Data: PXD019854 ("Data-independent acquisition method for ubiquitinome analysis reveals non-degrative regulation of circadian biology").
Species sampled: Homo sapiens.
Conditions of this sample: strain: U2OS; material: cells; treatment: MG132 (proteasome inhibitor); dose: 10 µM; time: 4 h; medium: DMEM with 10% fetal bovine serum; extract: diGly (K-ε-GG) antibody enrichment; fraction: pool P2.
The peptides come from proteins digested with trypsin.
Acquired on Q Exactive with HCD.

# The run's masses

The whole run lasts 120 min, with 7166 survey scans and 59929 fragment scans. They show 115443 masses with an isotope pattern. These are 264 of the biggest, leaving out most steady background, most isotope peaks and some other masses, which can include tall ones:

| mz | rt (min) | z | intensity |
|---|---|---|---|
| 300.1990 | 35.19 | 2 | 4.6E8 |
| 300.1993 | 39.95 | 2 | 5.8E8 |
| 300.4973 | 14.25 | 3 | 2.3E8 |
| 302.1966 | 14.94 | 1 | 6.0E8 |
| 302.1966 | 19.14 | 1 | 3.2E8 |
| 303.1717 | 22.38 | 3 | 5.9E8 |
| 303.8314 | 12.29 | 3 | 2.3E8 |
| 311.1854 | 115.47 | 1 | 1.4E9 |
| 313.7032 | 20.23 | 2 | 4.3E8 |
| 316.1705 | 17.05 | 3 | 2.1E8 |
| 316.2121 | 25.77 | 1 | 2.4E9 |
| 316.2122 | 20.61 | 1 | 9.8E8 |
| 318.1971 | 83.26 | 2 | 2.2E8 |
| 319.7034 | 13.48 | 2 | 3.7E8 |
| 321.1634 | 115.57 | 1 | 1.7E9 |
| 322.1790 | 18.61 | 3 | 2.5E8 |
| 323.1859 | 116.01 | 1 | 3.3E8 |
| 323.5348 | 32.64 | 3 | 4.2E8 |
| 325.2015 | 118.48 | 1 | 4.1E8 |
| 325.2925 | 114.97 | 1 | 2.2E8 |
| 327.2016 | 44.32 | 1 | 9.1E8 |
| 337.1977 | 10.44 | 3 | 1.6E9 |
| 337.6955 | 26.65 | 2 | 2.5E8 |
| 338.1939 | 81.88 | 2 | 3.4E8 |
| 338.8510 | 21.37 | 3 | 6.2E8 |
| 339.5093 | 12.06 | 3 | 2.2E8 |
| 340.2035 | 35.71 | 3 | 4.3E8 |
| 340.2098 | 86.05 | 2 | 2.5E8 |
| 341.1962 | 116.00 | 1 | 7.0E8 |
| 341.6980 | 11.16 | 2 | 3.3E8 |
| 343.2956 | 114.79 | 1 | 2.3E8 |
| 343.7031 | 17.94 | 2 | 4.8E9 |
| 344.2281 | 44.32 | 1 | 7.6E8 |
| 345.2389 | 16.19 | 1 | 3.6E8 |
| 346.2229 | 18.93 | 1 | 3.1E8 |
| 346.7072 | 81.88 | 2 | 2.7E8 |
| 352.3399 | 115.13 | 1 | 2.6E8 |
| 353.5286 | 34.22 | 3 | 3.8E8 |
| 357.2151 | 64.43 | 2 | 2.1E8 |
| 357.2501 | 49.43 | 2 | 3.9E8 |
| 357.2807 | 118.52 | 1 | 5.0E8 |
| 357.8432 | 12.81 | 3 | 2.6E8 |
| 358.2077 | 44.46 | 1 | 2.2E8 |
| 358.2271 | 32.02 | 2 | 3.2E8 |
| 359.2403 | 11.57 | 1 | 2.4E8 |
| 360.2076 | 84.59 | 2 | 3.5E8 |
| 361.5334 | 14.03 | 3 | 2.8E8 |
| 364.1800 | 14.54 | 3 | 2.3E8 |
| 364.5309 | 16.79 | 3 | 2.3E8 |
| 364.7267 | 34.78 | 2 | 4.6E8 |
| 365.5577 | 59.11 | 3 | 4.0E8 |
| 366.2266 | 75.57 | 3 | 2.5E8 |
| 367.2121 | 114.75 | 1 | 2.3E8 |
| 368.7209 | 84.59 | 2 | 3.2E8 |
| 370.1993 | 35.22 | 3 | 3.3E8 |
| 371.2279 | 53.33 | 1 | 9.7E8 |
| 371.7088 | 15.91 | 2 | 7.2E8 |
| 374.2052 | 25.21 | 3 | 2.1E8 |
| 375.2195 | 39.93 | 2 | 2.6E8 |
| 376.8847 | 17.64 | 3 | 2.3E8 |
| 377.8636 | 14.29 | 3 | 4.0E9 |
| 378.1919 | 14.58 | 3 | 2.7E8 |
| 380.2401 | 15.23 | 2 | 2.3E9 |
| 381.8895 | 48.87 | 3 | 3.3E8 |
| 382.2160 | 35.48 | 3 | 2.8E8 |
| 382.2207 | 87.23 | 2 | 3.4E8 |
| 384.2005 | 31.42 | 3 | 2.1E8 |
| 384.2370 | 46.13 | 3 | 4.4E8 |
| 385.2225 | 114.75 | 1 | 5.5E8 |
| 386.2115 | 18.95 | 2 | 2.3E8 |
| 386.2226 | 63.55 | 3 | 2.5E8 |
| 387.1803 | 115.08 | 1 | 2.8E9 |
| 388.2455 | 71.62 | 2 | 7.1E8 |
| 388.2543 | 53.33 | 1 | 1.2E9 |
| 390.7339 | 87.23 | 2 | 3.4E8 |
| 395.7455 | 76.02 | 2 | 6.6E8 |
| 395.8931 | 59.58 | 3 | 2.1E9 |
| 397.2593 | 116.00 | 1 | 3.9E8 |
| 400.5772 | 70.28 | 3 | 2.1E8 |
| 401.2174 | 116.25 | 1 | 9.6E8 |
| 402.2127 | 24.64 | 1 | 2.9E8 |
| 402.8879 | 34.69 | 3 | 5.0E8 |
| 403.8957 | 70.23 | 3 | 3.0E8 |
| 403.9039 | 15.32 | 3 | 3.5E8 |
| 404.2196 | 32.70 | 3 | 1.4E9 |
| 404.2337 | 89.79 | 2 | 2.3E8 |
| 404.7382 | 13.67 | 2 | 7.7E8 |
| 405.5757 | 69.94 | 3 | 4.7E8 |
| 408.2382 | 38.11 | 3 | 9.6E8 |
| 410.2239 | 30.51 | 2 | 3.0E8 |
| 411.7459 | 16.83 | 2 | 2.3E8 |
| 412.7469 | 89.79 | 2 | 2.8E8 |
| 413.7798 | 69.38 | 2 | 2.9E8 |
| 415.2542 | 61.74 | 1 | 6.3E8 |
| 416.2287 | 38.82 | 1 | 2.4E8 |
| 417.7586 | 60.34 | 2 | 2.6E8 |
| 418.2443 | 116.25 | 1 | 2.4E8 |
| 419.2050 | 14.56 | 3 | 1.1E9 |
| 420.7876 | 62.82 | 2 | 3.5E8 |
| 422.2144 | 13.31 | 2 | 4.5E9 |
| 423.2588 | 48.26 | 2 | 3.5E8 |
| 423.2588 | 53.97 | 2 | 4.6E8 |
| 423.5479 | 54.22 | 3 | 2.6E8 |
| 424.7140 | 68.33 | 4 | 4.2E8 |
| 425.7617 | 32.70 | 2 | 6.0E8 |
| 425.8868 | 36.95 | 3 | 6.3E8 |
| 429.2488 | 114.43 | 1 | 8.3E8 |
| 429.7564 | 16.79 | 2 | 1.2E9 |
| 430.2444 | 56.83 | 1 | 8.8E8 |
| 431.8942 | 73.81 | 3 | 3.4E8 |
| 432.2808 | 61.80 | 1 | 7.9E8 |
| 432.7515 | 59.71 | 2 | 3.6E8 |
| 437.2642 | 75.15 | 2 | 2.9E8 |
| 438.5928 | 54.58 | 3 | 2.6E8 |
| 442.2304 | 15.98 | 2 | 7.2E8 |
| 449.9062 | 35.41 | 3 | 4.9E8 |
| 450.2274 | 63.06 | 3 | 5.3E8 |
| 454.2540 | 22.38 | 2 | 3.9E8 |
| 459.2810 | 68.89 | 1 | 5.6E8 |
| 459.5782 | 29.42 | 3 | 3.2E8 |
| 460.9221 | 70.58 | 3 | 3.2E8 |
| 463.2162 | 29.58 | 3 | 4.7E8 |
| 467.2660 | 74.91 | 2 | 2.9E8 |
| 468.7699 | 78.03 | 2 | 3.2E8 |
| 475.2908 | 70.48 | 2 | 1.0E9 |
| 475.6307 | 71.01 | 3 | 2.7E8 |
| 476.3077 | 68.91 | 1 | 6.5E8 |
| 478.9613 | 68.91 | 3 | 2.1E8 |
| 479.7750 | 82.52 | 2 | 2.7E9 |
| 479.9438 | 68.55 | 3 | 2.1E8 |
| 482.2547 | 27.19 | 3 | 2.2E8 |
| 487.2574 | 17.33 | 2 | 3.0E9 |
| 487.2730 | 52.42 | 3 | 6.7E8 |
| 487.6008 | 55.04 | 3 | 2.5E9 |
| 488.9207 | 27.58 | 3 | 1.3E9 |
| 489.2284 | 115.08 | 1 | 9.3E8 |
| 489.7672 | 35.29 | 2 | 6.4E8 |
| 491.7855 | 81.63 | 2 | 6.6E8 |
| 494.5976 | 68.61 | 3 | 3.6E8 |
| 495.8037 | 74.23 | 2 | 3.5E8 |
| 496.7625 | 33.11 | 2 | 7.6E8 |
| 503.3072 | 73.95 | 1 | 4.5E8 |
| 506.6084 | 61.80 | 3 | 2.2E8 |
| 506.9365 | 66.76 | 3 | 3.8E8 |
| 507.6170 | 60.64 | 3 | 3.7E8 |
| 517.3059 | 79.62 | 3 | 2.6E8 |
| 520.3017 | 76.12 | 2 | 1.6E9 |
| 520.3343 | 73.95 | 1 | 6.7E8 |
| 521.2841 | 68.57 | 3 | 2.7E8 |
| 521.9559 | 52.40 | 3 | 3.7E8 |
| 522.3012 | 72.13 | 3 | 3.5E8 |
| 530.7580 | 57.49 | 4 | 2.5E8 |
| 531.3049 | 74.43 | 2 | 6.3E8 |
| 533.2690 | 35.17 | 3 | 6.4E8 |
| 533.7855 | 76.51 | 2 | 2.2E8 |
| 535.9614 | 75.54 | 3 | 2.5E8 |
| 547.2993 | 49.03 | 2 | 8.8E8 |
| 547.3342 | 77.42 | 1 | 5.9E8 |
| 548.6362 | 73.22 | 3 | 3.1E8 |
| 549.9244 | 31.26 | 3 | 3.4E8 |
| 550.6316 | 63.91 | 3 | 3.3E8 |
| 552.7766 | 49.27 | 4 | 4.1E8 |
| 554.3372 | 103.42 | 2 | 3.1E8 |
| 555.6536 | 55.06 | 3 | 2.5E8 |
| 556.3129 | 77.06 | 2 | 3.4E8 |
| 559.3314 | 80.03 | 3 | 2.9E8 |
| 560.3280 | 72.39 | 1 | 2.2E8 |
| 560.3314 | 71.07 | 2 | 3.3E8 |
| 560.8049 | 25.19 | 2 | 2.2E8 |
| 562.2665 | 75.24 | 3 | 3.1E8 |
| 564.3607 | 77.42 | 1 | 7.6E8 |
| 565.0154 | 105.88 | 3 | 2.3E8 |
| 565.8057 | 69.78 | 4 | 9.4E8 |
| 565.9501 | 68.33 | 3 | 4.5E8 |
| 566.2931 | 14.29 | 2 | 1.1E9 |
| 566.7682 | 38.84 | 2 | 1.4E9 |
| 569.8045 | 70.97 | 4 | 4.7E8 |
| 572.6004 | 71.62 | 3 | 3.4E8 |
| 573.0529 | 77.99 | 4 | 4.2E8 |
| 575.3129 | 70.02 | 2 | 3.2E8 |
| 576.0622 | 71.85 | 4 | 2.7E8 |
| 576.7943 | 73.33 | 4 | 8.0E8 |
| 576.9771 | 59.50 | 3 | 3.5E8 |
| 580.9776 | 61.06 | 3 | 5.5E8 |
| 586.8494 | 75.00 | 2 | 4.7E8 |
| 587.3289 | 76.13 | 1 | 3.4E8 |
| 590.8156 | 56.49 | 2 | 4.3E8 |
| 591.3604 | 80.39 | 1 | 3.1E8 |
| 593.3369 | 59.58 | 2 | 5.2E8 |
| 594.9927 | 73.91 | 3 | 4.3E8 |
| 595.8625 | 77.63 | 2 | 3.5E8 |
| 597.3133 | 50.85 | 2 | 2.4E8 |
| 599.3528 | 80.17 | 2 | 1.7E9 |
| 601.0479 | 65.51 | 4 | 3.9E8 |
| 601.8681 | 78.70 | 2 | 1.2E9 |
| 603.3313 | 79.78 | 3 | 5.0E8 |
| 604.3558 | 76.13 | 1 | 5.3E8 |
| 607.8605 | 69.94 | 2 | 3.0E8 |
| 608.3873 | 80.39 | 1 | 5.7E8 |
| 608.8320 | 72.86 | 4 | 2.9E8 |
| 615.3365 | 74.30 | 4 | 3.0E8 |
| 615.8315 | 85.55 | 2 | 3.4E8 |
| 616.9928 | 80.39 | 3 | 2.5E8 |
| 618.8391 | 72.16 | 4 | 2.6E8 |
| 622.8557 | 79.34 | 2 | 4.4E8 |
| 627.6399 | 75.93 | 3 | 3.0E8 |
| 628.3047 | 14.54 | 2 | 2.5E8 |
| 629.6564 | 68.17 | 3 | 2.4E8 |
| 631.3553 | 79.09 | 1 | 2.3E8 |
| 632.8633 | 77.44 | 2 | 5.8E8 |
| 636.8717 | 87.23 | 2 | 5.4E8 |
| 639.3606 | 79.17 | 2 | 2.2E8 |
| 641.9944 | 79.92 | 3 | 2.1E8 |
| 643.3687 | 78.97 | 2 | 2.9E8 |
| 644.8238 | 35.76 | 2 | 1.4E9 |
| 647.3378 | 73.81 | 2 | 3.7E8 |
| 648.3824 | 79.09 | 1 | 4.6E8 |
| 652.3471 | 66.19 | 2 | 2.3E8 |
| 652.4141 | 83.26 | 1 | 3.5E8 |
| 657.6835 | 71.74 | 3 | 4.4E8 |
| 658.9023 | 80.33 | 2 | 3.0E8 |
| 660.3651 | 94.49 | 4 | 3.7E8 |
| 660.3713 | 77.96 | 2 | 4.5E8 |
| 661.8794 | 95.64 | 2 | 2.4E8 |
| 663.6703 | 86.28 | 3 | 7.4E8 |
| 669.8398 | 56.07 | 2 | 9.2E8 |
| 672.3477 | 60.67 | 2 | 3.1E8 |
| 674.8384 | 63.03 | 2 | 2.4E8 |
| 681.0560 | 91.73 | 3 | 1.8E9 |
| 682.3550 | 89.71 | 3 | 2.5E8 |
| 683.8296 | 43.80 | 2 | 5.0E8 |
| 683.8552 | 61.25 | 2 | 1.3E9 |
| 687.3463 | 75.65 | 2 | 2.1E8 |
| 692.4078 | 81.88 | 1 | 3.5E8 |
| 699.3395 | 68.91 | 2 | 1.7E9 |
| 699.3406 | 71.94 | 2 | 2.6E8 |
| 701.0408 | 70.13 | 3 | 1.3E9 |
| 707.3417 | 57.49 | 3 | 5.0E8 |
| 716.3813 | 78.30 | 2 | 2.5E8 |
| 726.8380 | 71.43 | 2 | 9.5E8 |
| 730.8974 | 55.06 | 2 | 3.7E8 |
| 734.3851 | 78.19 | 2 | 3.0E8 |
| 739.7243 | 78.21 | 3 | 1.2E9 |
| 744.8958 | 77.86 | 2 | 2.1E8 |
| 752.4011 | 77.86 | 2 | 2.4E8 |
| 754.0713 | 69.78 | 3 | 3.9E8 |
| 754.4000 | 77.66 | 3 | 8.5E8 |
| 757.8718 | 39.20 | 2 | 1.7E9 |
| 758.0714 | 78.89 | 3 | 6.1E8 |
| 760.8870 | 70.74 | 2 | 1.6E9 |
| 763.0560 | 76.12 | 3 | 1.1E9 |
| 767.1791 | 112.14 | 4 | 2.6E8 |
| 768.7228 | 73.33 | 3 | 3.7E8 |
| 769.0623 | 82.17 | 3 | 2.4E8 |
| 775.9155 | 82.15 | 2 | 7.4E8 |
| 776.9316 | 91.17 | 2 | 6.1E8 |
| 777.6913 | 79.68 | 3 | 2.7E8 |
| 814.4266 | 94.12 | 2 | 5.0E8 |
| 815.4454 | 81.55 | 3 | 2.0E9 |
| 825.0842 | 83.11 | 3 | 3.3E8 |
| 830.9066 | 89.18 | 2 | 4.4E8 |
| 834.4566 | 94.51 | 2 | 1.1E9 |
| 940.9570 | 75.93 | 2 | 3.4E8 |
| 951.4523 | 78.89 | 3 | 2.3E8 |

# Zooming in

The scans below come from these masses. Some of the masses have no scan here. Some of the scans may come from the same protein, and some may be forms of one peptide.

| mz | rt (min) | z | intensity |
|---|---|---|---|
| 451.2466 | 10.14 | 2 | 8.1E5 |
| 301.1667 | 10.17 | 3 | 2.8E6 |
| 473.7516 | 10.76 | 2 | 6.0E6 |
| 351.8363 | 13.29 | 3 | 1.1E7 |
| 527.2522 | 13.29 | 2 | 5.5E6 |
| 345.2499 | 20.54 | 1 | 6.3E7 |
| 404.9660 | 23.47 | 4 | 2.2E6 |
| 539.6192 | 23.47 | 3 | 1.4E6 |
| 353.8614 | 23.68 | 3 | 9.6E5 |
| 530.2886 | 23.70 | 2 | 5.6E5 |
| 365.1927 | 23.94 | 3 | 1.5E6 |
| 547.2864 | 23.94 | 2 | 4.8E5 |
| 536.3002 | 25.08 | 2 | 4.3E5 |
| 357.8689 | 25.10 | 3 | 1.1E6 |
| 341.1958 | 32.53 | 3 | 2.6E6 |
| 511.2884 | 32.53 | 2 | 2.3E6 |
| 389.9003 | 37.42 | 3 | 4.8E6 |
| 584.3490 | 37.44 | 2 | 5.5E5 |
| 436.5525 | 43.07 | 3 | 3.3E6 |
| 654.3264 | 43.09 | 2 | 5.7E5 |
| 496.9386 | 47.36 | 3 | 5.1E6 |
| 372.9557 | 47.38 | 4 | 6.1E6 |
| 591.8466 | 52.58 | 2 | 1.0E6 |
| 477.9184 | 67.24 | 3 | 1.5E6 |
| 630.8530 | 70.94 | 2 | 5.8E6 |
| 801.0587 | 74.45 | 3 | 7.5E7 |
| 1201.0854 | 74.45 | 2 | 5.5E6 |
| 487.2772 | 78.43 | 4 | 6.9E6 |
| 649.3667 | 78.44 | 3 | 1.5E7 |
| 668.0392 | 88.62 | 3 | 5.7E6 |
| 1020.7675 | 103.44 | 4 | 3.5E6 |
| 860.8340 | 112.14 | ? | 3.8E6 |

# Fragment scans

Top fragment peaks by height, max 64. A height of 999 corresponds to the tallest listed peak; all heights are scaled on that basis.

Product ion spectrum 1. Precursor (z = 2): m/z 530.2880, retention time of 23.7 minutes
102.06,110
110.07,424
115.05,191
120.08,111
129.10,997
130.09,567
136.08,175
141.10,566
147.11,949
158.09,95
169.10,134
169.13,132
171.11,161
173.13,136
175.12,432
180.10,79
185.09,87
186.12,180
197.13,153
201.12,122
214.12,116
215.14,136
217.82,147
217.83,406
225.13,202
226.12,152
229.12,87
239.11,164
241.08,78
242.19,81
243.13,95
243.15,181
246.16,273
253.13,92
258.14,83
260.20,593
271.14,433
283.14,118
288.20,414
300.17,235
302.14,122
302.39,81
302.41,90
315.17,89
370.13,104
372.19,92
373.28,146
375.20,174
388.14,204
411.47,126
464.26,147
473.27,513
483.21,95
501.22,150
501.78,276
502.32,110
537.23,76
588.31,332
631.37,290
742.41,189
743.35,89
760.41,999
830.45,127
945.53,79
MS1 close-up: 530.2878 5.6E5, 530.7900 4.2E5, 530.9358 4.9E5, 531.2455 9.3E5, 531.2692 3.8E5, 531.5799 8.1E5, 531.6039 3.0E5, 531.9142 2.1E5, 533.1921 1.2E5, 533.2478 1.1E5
Peptide: GK[GG]EEEILK (near certain, 99%)
Fragment annotation:
760.41: y6
129.10: y1-H2O
147.11: y1
260.20: y2
130.09: y1-NH3
631.37: y5
501.78: y7^2
300.17: b2
388.14: EEE internal
742.41: y6-H2O
501.22: EEEI internal
373.28: y3
283.14: b2-NH3
502.32: y4
102.06: immonium E
370.13: EEE-H2O internal
242.19: y2-H2O

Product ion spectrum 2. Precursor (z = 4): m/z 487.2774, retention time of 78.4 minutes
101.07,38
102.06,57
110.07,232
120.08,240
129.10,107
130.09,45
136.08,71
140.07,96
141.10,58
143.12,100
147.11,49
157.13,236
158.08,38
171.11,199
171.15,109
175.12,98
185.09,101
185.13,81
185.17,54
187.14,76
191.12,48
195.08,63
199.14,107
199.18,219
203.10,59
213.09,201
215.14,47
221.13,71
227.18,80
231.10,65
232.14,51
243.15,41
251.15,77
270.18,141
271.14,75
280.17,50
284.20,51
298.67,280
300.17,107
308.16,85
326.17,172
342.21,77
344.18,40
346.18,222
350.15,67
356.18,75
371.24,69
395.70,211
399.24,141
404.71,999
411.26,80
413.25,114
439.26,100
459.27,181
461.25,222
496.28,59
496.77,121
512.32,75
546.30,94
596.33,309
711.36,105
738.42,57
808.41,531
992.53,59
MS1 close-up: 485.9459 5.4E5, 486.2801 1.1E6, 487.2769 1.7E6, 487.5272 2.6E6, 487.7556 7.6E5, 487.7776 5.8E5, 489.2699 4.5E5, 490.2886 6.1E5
Peptide: ETLLGK[GG]VVALPDHLGNR (near certain, 99%)
Fragment annotation:
404.71: y7^2
808.41: y7
596.33: y5
298.67: y5^2
157.13: AL-CO internal
110.07: immonium H
461.25: y8^2
346.18: y3
199.18: LL-CO internal
395.70: y7-H2O^2
213.09: b2-H2O
171.11: LG internal
459.27: y4
326.17: b3-H2O
399.24: GK[GG]V internal
270.18: VVA internal
496.77: y9^2
413.25: LGK[GG] internal
171.15: VV-CO internal
199.14: VV internal
300.17: GK[GG] internal
711.36: y6
143.12: LG-CO internal
439.26: b4-H2O
175.12: y1
546.30: y10^2
185.13: AL internal
227.18: LL internal
342.21: K[GG]V internal
251.15: HL internal
187.14: TL-CO internal
512.32: LGK[GG]V internal
356.18: y6^2
350.15: PDH internal
231.10: b2
992.53: y9
203.10: a2
496.28: b5-H2O
102.06: a1
738.42: b6-H2O
284.20: LLG internal
215.14: TL internal
344.18: b3

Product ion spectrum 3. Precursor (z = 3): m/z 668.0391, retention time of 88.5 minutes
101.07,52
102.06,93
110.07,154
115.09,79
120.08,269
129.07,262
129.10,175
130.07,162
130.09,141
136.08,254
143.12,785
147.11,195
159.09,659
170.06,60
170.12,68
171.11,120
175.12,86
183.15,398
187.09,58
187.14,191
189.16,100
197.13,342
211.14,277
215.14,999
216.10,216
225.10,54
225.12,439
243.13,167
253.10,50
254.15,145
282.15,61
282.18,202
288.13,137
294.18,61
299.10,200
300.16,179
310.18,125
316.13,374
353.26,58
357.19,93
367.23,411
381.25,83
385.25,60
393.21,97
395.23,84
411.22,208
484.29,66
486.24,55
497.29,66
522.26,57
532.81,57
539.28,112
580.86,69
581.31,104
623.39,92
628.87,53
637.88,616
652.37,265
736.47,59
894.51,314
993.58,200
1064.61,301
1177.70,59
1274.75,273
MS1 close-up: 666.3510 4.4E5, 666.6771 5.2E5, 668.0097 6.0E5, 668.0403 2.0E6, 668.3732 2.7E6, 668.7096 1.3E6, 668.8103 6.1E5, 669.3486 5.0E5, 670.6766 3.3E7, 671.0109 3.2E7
Peptide: ELGIWEPLAVK[GG]LQTYK (near certain, 99%)
Fragment annotation:
215.14: a2
143.12: LG-CO internal
159.09: immonium W
637.88: y10^2
225.12: b2-H2O
183.15: PL-CO internal
316.13: WE internal
894.51: y6
1064.61: y8
211.14: PL internal
1274.75: y10
652.37: y5
136.08: immonium Y
411.22: y3
282.18: PLA internal
993.58: y7
147.11: y1
300.16: b3
129.10: y1-H2O
243.13: b2
130.09: y1-NH3
288.13: WE-CO internal
310.18: y2
171.11: LG internal
539.28: y4
581.31: b5-H2O
393.21: y3-H2O
357.19: GIW internal
102.06: a1
623.39: PLAVK[GG] internal
395.23: b4-H2O
381.25: PLAV internal
484.29: K[GG]LQ internal
497.29: y7^2
282.15: b3-H2O
736.47: PLAVK[GG]L internal
1177.70: y9
522.26: y4-NH3
532.81: y8^2
486.24: GIWE internal
628.87: y10-H2O^2
101.07: immonium Q

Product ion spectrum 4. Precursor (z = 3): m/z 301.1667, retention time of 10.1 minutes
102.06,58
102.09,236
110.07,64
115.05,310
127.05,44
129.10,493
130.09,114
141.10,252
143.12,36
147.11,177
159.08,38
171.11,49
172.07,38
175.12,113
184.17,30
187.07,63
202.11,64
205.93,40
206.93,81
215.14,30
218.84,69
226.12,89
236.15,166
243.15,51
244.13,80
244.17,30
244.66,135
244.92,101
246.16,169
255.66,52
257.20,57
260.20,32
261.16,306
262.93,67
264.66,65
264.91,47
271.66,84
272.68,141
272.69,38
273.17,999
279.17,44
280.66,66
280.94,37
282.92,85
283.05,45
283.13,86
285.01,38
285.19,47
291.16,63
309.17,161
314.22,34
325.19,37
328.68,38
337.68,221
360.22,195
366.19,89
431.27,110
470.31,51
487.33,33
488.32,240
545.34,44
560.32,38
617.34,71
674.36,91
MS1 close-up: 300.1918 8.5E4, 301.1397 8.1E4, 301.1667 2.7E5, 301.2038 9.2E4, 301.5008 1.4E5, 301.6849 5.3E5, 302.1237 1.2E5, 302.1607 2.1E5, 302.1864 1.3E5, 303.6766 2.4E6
Peptide: LGGGEK[GG]AR (very likely, 90%)
Fragment annotation:
337.68: y5^2
246.16: y2
309.17: y4^2
175.12: y1
674.36: y5
366.19: y6^2
617.34: y4
102.06: immonium E
171.11: b2
143.12: a2

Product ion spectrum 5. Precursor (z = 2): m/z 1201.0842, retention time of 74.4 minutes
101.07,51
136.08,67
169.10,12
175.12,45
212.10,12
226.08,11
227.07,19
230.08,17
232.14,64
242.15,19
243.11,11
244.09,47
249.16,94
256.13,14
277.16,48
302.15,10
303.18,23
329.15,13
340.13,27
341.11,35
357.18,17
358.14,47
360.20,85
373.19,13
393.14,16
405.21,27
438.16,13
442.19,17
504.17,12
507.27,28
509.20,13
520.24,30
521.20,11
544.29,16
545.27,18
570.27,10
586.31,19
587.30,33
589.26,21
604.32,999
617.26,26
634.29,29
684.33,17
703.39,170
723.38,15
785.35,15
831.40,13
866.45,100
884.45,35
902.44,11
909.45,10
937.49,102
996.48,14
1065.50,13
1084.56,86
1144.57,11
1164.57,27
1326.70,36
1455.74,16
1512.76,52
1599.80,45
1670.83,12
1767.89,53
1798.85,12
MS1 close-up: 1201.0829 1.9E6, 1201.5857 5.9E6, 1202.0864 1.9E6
Peptide: YLQDNPASGEK[GG]FAYVPFGAGR (near certain, 99%)
Fragment annotation:
604.32: y6
703.39: y7
937.49: y9
866.45: y8
249.16: a2
1084.56: y10
360.20: y4
136.08: immonium Y
232.14: y2
1767.89: y16
1512.76: y13
101.07: immonium Q
277.16: b2
244.09: QD internal
358.14: QDN internal
1599.80: y14
175.12: y1
1326.70: y11
884.45: y16^2
587.30: y6-NH3
520.24: b4
634.29: b5
507.27: y5
405.21: b3
617.26: b5-NH3
303.18: y3
242.15: LQ internal
684.33: PASGEK[GG] internal
230.08: DN internal
442.19: PASGE internal
357.18: LQD internal
1455.74: y12
785.35: b7-NH3
256.13: PAS internal
373.19: PFGA internal
212.10: NP internal
169.10: PA internal
1670.83: y15
302.15: PFG internal

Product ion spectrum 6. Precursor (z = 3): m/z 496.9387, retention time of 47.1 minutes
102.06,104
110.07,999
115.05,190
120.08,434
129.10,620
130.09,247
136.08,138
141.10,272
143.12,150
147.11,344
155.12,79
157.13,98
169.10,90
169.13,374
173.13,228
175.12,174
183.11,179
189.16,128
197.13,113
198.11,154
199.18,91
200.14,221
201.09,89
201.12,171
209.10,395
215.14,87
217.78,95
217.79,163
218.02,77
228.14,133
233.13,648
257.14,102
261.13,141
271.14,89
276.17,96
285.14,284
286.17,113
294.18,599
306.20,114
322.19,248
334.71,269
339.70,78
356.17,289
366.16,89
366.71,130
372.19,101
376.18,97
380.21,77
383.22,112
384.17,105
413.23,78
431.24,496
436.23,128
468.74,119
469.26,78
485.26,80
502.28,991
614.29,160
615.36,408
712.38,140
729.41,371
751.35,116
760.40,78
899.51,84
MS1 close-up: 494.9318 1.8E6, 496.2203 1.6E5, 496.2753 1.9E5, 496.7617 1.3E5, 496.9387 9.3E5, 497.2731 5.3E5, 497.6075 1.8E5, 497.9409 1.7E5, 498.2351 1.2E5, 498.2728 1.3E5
Peptide: M[Oxidation]LK[GG]SGLNIAHFK (near certain, 99%)
Fragment annotation:
110.07: immonium H
502.28: y4
233.13: a2
129.10: y1-H2O
294.18: y2
431.24: y3
120.08: immonium F
615.36: y5
209.10: AH internal
729.41: y6
147.11: y1
356.17: AHF internal
285.14: HF internal
322.19: IAH internal
130.09: y1-NH3
200.14: LN-CO internal
261.13: b2
712.38: y6-NH3
228.14: LN internal
436.23: NIAH internal
197.13: b2-CH4SO
257.14: HF-CO internal
372.19: b6-NH3^2
276.17: y2-H2O
899.51: y8
485.26: b3-H2O
413.23: y7-NH3^2
469.26: IAHF internal
760.40: b6

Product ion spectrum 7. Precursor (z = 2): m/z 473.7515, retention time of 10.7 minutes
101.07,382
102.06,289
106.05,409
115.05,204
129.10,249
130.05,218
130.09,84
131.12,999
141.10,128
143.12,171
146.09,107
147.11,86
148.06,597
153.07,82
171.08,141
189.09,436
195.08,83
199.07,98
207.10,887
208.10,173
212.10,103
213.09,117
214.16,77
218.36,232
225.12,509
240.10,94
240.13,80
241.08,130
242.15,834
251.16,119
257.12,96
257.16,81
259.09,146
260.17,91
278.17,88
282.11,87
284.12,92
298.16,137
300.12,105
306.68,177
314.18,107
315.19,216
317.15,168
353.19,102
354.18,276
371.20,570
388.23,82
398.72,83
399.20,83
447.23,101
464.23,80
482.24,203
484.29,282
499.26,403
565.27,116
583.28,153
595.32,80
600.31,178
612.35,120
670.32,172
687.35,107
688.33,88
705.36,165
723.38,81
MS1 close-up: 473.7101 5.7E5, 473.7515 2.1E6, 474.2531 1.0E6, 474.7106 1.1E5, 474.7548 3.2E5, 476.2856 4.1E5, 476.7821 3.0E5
Peptide: LQK[GG]QQTS (near certain, 99%)
Fragment annotation:
207.10: y2
242.15: b2
225.12: b2-NH3
189.09: y2-H2O
106.05: y1
499.26: QK[GG]Q internal
101.07: immonium Q
484.29: b3
600.31: K[GG]QQT internal
306.68: b4^2
317.15: y3-H2O
705.36: y5
298.16: b4-NH3^2
612.35: b4
687.35: y5-H2O
688.33: y5-NH3
723.38: b5-NH3
595.32: b4-NH3
214.16: a2

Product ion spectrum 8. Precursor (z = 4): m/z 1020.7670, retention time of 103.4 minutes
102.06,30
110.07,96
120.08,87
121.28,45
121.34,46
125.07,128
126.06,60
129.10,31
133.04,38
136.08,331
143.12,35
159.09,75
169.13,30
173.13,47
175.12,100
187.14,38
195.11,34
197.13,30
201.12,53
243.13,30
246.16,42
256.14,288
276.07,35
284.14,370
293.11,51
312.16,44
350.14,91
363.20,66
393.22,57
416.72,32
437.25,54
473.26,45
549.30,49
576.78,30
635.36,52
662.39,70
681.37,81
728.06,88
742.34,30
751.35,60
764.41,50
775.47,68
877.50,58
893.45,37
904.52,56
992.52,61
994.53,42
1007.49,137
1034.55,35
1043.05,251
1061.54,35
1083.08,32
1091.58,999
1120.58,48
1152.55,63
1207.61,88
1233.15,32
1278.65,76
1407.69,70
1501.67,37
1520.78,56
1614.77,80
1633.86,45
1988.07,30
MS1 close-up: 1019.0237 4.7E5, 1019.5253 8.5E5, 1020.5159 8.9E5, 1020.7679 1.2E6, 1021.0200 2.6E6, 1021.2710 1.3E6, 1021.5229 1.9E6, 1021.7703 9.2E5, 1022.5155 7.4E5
Peptide: TVVHPFPVDC[Carbamidomethyl]YEGLPWPPPASVLLEASINEEK[GG]FAR at M+1 (near certain, 99%)
Fragment annotation:
1091.58: y19^2
284.14: PW internal
136.08: immonium Y
256.14: PW-CO internal
1043.05: y18^2
1007.49: y7
175.12: y1
110.07: immonium H
350.14: YEG internal
1207.61: y9
728.06: y19^3
120.08: immonium F
681.37: b6
1614.77: b14
1278.65: y10
159.09: immonium W
1407.69: y11
363.20: PPPA internal
1152.55: b10
992.52: b9
751.35: b13^2
877.50: b8
393.22: y3
1520.78: y12
437.25: b4
201.12: b2
635.36: y4
293.11: YE internal
764.41: y5
549.30: PPPASV internal
1120.58: y8
173.13: a2
1633.86: y13
312.16: PVD internal
246.16: y2
994.53: y17^2
133.04: immonium C(cam)
893.45: y6
1501.67: b13
276.07: DC[Carbamidomethyl] internal
195.11: PP internal
1083.08: y19-NH3^2
1233.15: y21^2
243.13: LE internal
197.13: PV internal
102.06: immonium E
742.34: b13-H2O^2
169.13: PV-CO internal
576.78: b10^2
1988.07: y17

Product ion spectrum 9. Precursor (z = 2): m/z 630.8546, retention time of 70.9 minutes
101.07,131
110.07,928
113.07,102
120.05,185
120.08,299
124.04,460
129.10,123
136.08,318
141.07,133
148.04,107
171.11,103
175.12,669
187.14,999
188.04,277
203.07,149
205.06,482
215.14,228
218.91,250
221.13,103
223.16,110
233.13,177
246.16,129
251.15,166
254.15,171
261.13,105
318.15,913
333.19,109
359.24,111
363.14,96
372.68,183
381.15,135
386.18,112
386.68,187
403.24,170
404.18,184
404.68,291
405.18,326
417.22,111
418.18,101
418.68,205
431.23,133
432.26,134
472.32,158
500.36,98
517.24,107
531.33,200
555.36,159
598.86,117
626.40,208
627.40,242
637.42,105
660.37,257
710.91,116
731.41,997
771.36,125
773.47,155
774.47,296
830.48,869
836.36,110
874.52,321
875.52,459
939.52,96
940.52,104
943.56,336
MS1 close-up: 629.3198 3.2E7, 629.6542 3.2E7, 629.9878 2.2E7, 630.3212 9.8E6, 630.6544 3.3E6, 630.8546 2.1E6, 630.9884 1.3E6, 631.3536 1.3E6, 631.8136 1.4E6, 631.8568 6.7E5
Peptide: LGM[Oxidation]IVAEVVSAR (near certain, 99%)
Fragment annotation:
731.41: y7
318.15: b3
830.48: y8
175.12: y1
943.56: y9
660.37: y6
531.33: y5
254.15: b3-CH4SO
403.24: a4
432.26: y4
431.23: b4
246.16: y2
598.86: parent-CH4SO^2
417.22: GM[Oxidation]IV internal
333.19: y3
171.11: b2

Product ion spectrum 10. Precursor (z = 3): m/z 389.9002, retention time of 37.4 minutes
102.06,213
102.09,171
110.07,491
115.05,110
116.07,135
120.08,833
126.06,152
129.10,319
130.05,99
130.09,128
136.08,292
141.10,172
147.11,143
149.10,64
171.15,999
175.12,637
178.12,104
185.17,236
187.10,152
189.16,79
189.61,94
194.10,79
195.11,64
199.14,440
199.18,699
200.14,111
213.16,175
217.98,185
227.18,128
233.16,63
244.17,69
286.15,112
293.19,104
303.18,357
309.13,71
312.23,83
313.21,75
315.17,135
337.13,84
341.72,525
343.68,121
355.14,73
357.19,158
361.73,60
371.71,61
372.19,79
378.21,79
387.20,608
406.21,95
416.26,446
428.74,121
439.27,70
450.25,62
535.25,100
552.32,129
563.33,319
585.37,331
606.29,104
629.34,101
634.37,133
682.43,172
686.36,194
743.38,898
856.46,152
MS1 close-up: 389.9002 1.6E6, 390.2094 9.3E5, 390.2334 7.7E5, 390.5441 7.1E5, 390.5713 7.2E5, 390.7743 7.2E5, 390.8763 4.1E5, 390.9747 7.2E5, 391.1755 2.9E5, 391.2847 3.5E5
Peptide: VVLIGGK[GG]PDR (near certain, 99%)
Fragment annotation:
171.15: a2
743.38: y6
175.12: y1
387.20: y3
199.14: b2
686.36: y5
357.19: GGK[GG] internal
856.46: y7
315.17: y4^2
428.74: y7^2
343.68: y5^2
629.34: y4
312.23: b3
194.10: y3^2
372.19: y6^2

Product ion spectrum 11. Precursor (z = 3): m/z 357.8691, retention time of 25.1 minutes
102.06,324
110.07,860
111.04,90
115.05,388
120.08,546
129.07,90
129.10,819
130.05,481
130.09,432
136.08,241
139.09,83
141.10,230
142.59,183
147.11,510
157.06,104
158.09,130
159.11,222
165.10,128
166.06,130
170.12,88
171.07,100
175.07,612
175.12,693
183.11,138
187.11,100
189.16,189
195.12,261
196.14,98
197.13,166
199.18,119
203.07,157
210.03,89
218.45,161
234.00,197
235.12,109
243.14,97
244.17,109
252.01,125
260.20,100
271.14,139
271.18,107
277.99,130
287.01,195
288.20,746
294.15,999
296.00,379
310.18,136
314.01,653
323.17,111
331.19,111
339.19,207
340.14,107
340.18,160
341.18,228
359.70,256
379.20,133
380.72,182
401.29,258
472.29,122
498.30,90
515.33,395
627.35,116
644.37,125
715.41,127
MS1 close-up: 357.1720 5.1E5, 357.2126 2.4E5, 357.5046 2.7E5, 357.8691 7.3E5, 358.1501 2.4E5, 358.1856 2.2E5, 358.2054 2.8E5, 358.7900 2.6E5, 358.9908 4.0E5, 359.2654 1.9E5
Peptide: NK[GG]AENLLR (near certain, 99%)
Fragment annotation:
288.20: y2
175.12: y1
515.33: y4
102.06: immonium E
401.29: y3
158.09: y1-NH3
715.41: y6
644.37: y5
627.35: y5-NH3
271.18: y2-NH3
498.30: y4-NH3

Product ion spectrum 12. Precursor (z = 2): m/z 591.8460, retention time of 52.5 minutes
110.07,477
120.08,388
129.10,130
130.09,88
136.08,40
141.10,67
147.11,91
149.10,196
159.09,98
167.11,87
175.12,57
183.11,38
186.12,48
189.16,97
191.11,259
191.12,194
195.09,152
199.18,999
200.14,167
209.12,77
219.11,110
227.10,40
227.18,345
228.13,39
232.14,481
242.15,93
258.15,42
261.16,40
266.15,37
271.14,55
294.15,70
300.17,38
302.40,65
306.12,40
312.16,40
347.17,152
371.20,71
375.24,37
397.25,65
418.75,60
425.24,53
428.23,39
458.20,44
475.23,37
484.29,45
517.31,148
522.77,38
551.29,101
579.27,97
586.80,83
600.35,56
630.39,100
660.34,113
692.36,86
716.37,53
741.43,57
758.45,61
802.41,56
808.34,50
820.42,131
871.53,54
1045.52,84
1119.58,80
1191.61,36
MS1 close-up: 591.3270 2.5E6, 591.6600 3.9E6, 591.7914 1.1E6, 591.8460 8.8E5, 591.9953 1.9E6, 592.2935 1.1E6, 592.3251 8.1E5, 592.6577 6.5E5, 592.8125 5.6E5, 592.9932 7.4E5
Peptide: [Gln->pyro-Glu]-QTVLQLK[GG]QK (very likely, 85%); alternatively other (long shot, 15%)
Fragment annotation:
517.31: y3
129.10: y1-H2O
630.39: y4
147.11: y1
130.09: y1-NH3
294.15: b3-H2O
397.25: a4
758.45: y5
741.43: y5-NH3
871.53: y6
425.24: b4
258.15: y2-NH3
312.16: b3

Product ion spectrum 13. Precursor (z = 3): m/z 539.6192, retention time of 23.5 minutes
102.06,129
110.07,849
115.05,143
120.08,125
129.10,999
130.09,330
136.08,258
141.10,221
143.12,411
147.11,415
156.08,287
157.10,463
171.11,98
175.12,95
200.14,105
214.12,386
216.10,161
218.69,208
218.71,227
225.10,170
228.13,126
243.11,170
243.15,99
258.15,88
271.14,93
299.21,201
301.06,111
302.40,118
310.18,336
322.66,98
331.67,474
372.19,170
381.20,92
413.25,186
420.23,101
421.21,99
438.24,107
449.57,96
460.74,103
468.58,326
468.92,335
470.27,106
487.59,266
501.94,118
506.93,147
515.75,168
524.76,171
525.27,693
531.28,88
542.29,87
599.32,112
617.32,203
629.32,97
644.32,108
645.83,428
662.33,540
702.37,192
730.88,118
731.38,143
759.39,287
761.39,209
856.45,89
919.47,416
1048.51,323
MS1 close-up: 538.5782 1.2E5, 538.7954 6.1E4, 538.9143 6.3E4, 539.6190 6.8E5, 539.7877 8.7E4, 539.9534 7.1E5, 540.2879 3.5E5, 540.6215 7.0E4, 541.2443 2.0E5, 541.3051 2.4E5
Peptide: VGGLK[GG]ESAVHSQYK (near certain, 99%)
Fragment annotation:
129.10: a2
110.07: immonium H
525.27: y4
662.33: y5
331.67: y5^2
157.10: b2
645.83: y10^2
919.47: y8
147.11: y1
143.12: GL-CO internal
214.12: b3
310.18: y2
468.92: y11^3+i
130.09: y1-NH3
468.58: y11^3
1048.51: y9
759.39: y13^2
487.59: y12^3
136.08: immonium Y
761.39: y6
702.37: y11^2
413.25: GLK[GG] internal
524.76: y9^2
225.10: HS internal
372.19: K[GG]E internal
515.75: y9-H2O^2
216.10: SQ internal
115.05: GG internal
731.38: y12^2+i
102.06: immonium E
228.13: GGL internal
730.88: y12^2
644.32: y5-H2O
438.24: y3
470.27: GGLK[GG] internal
420.23: y3-H2O
421.21: y3-NH3
322.66: y5-H2O^2
171.11: GL internal
381.20: y6^2
856.45: b8
258.15: SAV internal
542.29: GLK[GG]E internal

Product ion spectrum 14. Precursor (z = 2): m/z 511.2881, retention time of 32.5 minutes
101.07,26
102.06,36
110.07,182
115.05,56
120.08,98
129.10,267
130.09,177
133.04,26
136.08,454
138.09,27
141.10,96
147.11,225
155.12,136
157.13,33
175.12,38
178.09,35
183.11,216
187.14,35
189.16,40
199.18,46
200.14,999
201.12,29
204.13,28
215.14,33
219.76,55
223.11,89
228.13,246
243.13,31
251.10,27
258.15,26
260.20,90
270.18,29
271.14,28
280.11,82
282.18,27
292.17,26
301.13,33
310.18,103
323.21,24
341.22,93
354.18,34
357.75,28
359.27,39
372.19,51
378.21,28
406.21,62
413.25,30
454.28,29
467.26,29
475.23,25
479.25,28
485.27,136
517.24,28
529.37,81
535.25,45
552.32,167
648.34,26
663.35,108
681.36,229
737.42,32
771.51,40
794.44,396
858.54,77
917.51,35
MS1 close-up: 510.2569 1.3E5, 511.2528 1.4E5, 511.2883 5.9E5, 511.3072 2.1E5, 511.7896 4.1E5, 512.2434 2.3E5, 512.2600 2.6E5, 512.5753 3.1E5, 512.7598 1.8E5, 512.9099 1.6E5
Peptide: NLLEK[GG]YK (near certain, 99%)
Fragment annotation:
200.14: a2
136.08: immonium Y
794.44: y5
129.10: y1-H2O
228.13: b2
681.36: y4
147.11: y1
130.09: y1-NH3
552.32: y3
485.27: LEK[GG] internal
663.35: y4-H2O
310.18: y2
341.22: b3
406.21: K[GG]Y internal
372.19: EK[GG] internal
535.25: EK[GG]Y internal
102.06: immonium E
354.18: EK[GG]-H2O internal
215.14: LE-CO internal
243.13: LE internal
467.26: LEK[GG]-H2O internal
378.21: K[GG]Y-CO internal
517.24: EK[GG]Y-H2O internal
292.17: y2-H2O
648.34: LEK[GG]Y internal
323.21: b3-H2O

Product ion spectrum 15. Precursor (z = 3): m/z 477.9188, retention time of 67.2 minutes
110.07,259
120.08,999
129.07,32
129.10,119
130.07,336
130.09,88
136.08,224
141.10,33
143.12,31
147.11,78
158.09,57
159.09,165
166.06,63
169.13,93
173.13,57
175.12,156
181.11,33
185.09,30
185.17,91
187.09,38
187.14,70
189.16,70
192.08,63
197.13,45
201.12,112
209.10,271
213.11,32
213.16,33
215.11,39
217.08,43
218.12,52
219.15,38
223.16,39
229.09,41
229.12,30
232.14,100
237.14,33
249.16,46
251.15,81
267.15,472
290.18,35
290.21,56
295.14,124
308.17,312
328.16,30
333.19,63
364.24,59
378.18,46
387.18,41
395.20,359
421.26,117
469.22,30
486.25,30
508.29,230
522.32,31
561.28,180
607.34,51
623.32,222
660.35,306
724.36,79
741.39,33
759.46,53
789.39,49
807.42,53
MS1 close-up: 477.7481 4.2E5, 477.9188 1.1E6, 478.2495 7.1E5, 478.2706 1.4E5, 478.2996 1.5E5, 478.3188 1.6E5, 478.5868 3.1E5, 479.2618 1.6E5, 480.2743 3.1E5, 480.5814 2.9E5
Peptide: AHVLWTTDIYGR (near certain, 99%)
Fragment annotation:
395.20: y3
308.17: b3
209.10: b2
110.07: immonium H
508.29: y4
136.08: immonium Y
623.32: y5
159.09: immonium W
175.12: y1
421.26: b4
232.14: y2
724.36: y6
158.09: y1-NH3
607.34: b5
378.18: y3-NH3
215.11: y2-NH3
181.11: a2

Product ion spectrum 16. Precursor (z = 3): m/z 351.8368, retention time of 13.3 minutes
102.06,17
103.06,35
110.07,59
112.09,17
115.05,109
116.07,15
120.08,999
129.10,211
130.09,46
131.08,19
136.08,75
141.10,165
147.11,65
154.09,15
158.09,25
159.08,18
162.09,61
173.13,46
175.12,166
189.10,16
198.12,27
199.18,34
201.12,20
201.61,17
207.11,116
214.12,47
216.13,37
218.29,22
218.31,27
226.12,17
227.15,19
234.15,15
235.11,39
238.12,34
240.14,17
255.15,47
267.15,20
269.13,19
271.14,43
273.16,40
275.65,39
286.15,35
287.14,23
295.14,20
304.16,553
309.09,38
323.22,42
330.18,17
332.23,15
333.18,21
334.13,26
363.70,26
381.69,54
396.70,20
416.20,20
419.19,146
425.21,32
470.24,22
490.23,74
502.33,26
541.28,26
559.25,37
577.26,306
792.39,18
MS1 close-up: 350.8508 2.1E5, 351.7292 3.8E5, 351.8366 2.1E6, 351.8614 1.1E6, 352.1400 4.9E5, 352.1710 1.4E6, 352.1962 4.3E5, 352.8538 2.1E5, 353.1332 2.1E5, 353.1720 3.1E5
Peptide: FSK[GG]SADER (near certain, 99%)
Fragment annotation:
120.08: immonium F
304.16: y2
577.26: y5
175.12: y1
419.19: y3
207.11: a2
490.23: y4
235.11: b2
559.25: y5-H2O
286.15: y2-H2O
158.09: y1-NH3
287.14: y2-NH3
131.08: SA-CO internal
159.08: SA internal
330.18: SK[GG] internal
102.06: immonium E
112.09: immonium R-NH3

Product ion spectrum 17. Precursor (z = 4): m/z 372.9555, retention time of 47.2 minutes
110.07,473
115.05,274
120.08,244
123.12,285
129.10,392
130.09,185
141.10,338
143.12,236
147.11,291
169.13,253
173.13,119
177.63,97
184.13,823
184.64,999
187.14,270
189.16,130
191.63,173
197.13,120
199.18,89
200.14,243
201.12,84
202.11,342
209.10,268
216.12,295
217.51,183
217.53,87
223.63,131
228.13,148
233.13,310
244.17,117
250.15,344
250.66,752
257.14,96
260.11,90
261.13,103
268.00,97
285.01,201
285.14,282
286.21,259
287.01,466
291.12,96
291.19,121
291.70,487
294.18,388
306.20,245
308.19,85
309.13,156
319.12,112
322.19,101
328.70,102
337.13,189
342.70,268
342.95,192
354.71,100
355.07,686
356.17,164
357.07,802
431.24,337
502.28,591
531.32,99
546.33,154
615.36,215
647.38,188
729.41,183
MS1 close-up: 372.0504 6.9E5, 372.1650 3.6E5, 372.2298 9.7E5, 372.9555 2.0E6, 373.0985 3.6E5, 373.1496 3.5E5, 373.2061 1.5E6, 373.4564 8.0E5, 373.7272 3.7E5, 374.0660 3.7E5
Same neutral mass as scan 6, in a different charge state and at about the same time. The peaks in common include that scan's b2, y1, y2, y3, y4, y5 and y6.
Peptide: M[Oxidation]LK[GG]SGLNIAHFK (near certain, 99%)
Fragment annotation:
502.28: y4
110.07: immonium H
129.10: y1-H2O
294.18: y2
431.24: y3
233.13: a2
216.12: y3^2
147.11: y1
120.08: immonium F
615.36: y5
130.09: y1-NH3
729.41: y6
356.17: AHF internal
197.13: b2-CH4SO
261.13: b2
322.19: IAH internal
308.19: y5^2

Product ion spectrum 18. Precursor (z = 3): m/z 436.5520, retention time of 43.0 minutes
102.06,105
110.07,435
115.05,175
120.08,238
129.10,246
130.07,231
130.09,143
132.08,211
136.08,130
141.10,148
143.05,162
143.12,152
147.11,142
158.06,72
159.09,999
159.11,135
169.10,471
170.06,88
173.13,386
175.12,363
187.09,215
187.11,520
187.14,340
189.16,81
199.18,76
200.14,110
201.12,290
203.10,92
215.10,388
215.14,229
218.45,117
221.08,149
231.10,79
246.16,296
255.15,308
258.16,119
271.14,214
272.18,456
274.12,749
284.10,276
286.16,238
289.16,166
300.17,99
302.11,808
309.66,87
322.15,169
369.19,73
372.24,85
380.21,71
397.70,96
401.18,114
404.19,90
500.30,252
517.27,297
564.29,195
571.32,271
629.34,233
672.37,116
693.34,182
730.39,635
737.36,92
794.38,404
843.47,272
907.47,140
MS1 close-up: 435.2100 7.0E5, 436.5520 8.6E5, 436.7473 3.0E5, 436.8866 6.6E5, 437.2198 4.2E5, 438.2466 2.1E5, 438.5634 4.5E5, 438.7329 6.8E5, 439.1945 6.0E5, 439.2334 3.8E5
Peptide: VDWLTEK[GG]M[Oxidation]R (near certain, 99%)
Fragment annotation:
159.09: immonium W
730.39: y5-CH4SO
187.11: a2
794.38: y5
215.10: b2
175.12: y1
843.47: y6-CH4SO
500.30: y3-CH4SO
629.34: y4-CH4SO
564.29: y3
693.34: y4
322.15: y2
907.47: y6
258.16: y2-CH4SO
401.18: b3
102.06: immonium E
397.70: y5^2

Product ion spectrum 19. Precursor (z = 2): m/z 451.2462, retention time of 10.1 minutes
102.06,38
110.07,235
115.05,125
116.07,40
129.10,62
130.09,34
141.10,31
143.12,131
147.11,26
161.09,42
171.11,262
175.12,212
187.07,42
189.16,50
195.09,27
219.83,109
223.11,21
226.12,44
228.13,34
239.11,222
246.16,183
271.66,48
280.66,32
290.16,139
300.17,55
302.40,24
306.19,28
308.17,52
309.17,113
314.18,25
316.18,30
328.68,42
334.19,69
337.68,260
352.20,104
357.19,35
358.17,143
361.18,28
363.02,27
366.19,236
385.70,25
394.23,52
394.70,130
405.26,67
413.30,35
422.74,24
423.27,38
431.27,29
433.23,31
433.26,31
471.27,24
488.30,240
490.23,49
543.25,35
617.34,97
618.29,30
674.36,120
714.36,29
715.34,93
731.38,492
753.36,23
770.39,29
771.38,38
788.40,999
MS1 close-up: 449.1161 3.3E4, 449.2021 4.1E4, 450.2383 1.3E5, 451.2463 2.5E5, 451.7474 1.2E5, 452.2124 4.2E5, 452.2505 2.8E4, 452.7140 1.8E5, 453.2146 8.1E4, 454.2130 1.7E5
Same neutral mass as scan 4, at another charge and at about the same time. The peaks in common include that scan's b2, y1, y2, y4, y4^2, y5, y5^2 and y6^2.
Peptide: LGGGEK[GG]AR (near certain, 99%)
Fragment annotation:
788.40: y7
731.38: y6
171.11: b2
337.68: y5^2
488.30: y3
366.19: y6^2
175.12: y1
246.16: y2
143.12: a2
394.70: y7^2
115.05: GG internal
674.36: y5
309.17: y4^2
617.34: y4
300.17: y4-H2O^2
328.68: b6^2
187.07: GE internal
102.06: immonium E
771.38: y7-NH3
357.19: y6-H2O^2
228.13: b3
714.36: y6-NH3
770.39: y7-H2O
314.18: K[GG]A internal
385.70: y7-H2O^2
471.27: y3-NH3

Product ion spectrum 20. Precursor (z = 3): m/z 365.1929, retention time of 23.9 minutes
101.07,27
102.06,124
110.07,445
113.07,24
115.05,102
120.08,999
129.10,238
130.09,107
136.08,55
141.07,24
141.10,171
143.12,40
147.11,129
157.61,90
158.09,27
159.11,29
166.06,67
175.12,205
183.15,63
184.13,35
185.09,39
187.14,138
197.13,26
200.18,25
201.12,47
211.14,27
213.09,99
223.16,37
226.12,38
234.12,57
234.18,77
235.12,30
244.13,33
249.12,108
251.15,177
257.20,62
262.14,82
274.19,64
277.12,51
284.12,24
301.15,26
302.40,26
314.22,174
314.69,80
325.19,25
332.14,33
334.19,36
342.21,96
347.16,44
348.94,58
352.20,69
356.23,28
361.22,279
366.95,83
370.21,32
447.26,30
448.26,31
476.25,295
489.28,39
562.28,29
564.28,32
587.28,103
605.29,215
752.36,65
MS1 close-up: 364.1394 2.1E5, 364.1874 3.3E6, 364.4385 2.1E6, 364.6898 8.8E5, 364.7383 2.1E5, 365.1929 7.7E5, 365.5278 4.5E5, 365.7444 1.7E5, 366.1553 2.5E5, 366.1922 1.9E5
Peptide: K[GG]VFEDSVR (near certain, 99%)
Fragment annotation:
120.08: immonium F
476.25: y4
361.22: y3
605.29: y5
175.12: y1
314.22: a2
102.06: immonium E
249.12: FE-CO internal
587.28: y5-H2O
342.21: b2
752.36: y6
274.19: y2
277.12: FE internal
489.28: b3
158.09: y1-NH3
301.15: b4-NH3^2
325.19: b2-NH3

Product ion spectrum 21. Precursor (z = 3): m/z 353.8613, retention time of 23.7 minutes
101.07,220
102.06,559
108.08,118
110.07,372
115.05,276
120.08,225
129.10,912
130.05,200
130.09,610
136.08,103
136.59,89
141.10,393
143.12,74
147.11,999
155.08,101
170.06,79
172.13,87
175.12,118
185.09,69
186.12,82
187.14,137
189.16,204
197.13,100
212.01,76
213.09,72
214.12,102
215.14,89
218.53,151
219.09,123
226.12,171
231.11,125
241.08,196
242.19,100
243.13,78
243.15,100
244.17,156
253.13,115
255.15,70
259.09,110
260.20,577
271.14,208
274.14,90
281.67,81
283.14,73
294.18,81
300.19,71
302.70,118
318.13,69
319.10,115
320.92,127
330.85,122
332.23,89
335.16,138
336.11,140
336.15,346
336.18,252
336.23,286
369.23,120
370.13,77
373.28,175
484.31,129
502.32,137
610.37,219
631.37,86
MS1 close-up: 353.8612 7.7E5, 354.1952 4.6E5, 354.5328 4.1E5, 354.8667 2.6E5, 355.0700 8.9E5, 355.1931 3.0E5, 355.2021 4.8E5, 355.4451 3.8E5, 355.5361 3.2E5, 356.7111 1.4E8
The same neutral mass as scan 1, in a different charge state and at about the same time. Shared peaks include scan 1's y1, y2, y3, y4 and y5.
Peptide: GK[GG]EEEILK (near certain, 99%)
Fragment annotation:
147.11: y1
129.10: y1-H2O
130.09: y1-NH3
260.20: y2
102.06: immonium E
373.28: y3
502.32: y4
187.14: y3^2
484.31: y4-H2O
242.19: y2-H2O
631.37: y5
283.14: b2-NH3

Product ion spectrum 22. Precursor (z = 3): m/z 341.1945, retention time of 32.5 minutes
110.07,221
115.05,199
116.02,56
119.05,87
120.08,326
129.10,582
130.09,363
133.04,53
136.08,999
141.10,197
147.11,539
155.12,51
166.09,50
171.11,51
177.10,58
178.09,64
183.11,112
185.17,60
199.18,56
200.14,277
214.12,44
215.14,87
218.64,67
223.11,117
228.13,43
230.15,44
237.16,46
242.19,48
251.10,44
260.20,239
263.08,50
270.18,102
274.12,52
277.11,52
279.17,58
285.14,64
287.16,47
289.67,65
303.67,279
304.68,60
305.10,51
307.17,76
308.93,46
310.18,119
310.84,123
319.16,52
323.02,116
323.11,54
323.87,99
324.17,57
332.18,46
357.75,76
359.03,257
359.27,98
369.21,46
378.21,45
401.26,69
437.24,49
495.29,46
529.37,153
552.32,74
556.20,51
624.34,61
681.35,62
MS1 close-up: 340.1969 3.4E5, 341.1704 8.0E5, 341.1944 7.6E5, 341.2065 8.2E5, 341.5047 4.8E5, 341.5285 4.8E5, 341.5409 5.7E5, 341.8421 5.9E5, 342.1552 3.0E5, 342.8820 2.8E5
The same neutral mass as scan 14, in a different charge state and at about the same time. Recurring here: scan 14's b2, y1, y2, y3 and y4.
Peptide: NLLEK[GG]YK (near certain, 98%)
Fragment annotation:
136.08: immonium Y
129.10: y1-H2O
147.11: y1
130.09: y1-NH3
200.14: a2
310.18: y2
552.32: y3
681.35: y4
332.18: y4-H2O^2
228.13: b2

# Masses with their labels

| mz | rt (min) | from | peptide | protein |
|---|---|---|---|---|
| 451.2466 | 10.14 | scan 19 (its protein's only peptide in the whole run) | LGGGEK[GG]AR | MCCC2 (rests on one peptide) |
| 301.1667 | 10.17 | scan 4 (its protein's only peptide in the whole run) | LGGGEK[GG]AR | MCCC2 (rests on one peptide) |
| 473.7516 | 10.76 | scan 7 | LQK[GG]QQTS | AMFR |
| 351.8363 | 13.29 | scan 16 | FSK[GG]SADER | AMFR |
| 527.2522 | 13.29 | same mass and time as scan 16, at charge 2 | FSK[GG]SADER | AMFR |
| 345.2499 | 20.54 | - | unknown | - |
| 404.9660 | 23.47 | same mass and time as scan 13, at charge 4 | VGGLK[GG]ESAVHSQYK | POP1 |
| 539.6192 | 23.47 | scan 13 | VGGLK[GG]ESAVHSQYK | POP1 |
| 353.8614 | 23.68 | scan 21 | GK[GG]EEEILK | POP1 |
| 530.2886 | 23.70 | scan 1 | GK[GG]EEEILK | POP1 |
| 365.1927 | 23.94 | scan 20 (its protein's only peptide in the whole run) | K[GG]VFEDSVR | OCRL (rests on one peptide) |
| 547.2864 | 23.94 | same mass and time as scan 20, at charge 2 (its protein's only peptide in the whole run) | K[GG]VFEDSVR | OCRL (rests on one peptide) |
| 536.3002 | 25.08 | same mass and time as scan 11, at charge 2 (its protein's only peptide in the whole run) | NK[GG]AENLLR | PIK3R1 (rests on one peptide) |
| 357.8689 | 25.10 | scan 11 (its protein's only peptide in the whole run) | NK[GG]AENLLR | PIK3R1 (rests on one peptide) |
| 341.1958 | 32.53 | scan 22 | NLLEK[GG]YK | POP1 |
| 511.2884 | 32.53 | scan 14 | NLLEK[GG]YK | POP1 |
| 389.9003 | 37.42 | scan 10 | VVLIGGK[GG]PDR | HNRNPK |
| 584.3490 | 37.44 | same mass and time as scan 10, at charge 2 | VVLIGGK[GG]PDR | HNRNPK |
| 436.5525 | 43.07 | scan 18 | VDWLTEK[GG]M[Oxidation]R | EIF4A3 |
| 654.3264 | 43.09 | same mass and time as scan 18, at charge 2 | VDWLTEK[GG]M[Oxidation]R | EIF4A3 |
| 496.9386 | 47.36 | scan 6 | M[Oxidation]LK[GG]SGLNIAHFK | CYP51A1 |
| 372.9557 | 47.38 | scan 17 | M[Oxidation]LK[GG]SGLNIAHFK | CYP51A1 |
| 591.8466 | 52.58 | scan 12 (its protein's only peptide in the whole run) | [Gln->pyro-Glu]-QTVLQLK[GG]QK | CCBE1 (rests on one peptide) |
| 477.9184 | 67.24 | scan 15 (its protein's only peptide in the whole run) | AHVLWTTDIYGR | LRRC14 (rests on one peptide) |
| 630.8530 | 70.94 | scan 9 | LGM[Oxidation]IVAEVVSAR | TELO2 |
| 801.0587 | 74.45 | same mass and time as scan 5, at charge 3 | YLQDNPASGEK[GG]FAYVPFGAGR | CYP51A1 |
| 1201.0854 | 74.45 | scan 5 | YLQDNPASGEK[GG]FAYVPFGAGR | CYP51A1 |
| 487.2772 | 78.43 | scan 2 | ETLLGK[GG]VVALPDHLGNR | TELO2 |
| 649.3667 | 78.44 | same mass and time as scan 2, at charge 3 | ETLLGK[GG]VVALPDHLGNR | TELO2 |
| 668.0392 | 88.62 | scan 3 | ELGIWEPLAVK[GG]LQTYK | CCT3 |
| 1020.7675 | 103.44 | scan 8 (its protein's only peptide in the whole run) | TVVHPFPVDC[Carbamidomethyl]YEGLPWPPPASVLLEASINEEK[GG]FAR at M+1 | LRRC14 (rests on one peptide) |
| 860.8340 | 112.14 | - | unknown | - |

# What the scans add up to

- Scans 1, 13, 14, 21 and 22: 3 peptides of Ribonucleases P/MRP protein subunit POP1 (POP1, Q99575). These scans cover residues 257-264, 641-654 and 679-685 of its 1024 residues.
- Scans 2 and 9: 2 peptides of Telomere length regulation protein TEL2 homolog (TELO2, Q9Y4R8). These scans cover residues 154-170 and 405-416 of its 837 residues.
- Scans 5, 6 and 17: 2 peptides of Lanosterol 14-alpha demethylase (CYP51A1, Q16850). These scans cover residues 164-175 and 432-452 of its 509 residues.
- Scans 7 and 16: 2 peptides of E3 ubiquitin-protein ligase AMFR (AMFR, Q9UKV5). These scans cover residues 571-578 and 637-643 of its 643 residues.
- Scans 8 and 15: 2 peptides of Leucine-rich repeat-containing protein 14 (LRRC14, Q15048). These scans cover residues 425-459 and 474-485 of its 493 residues.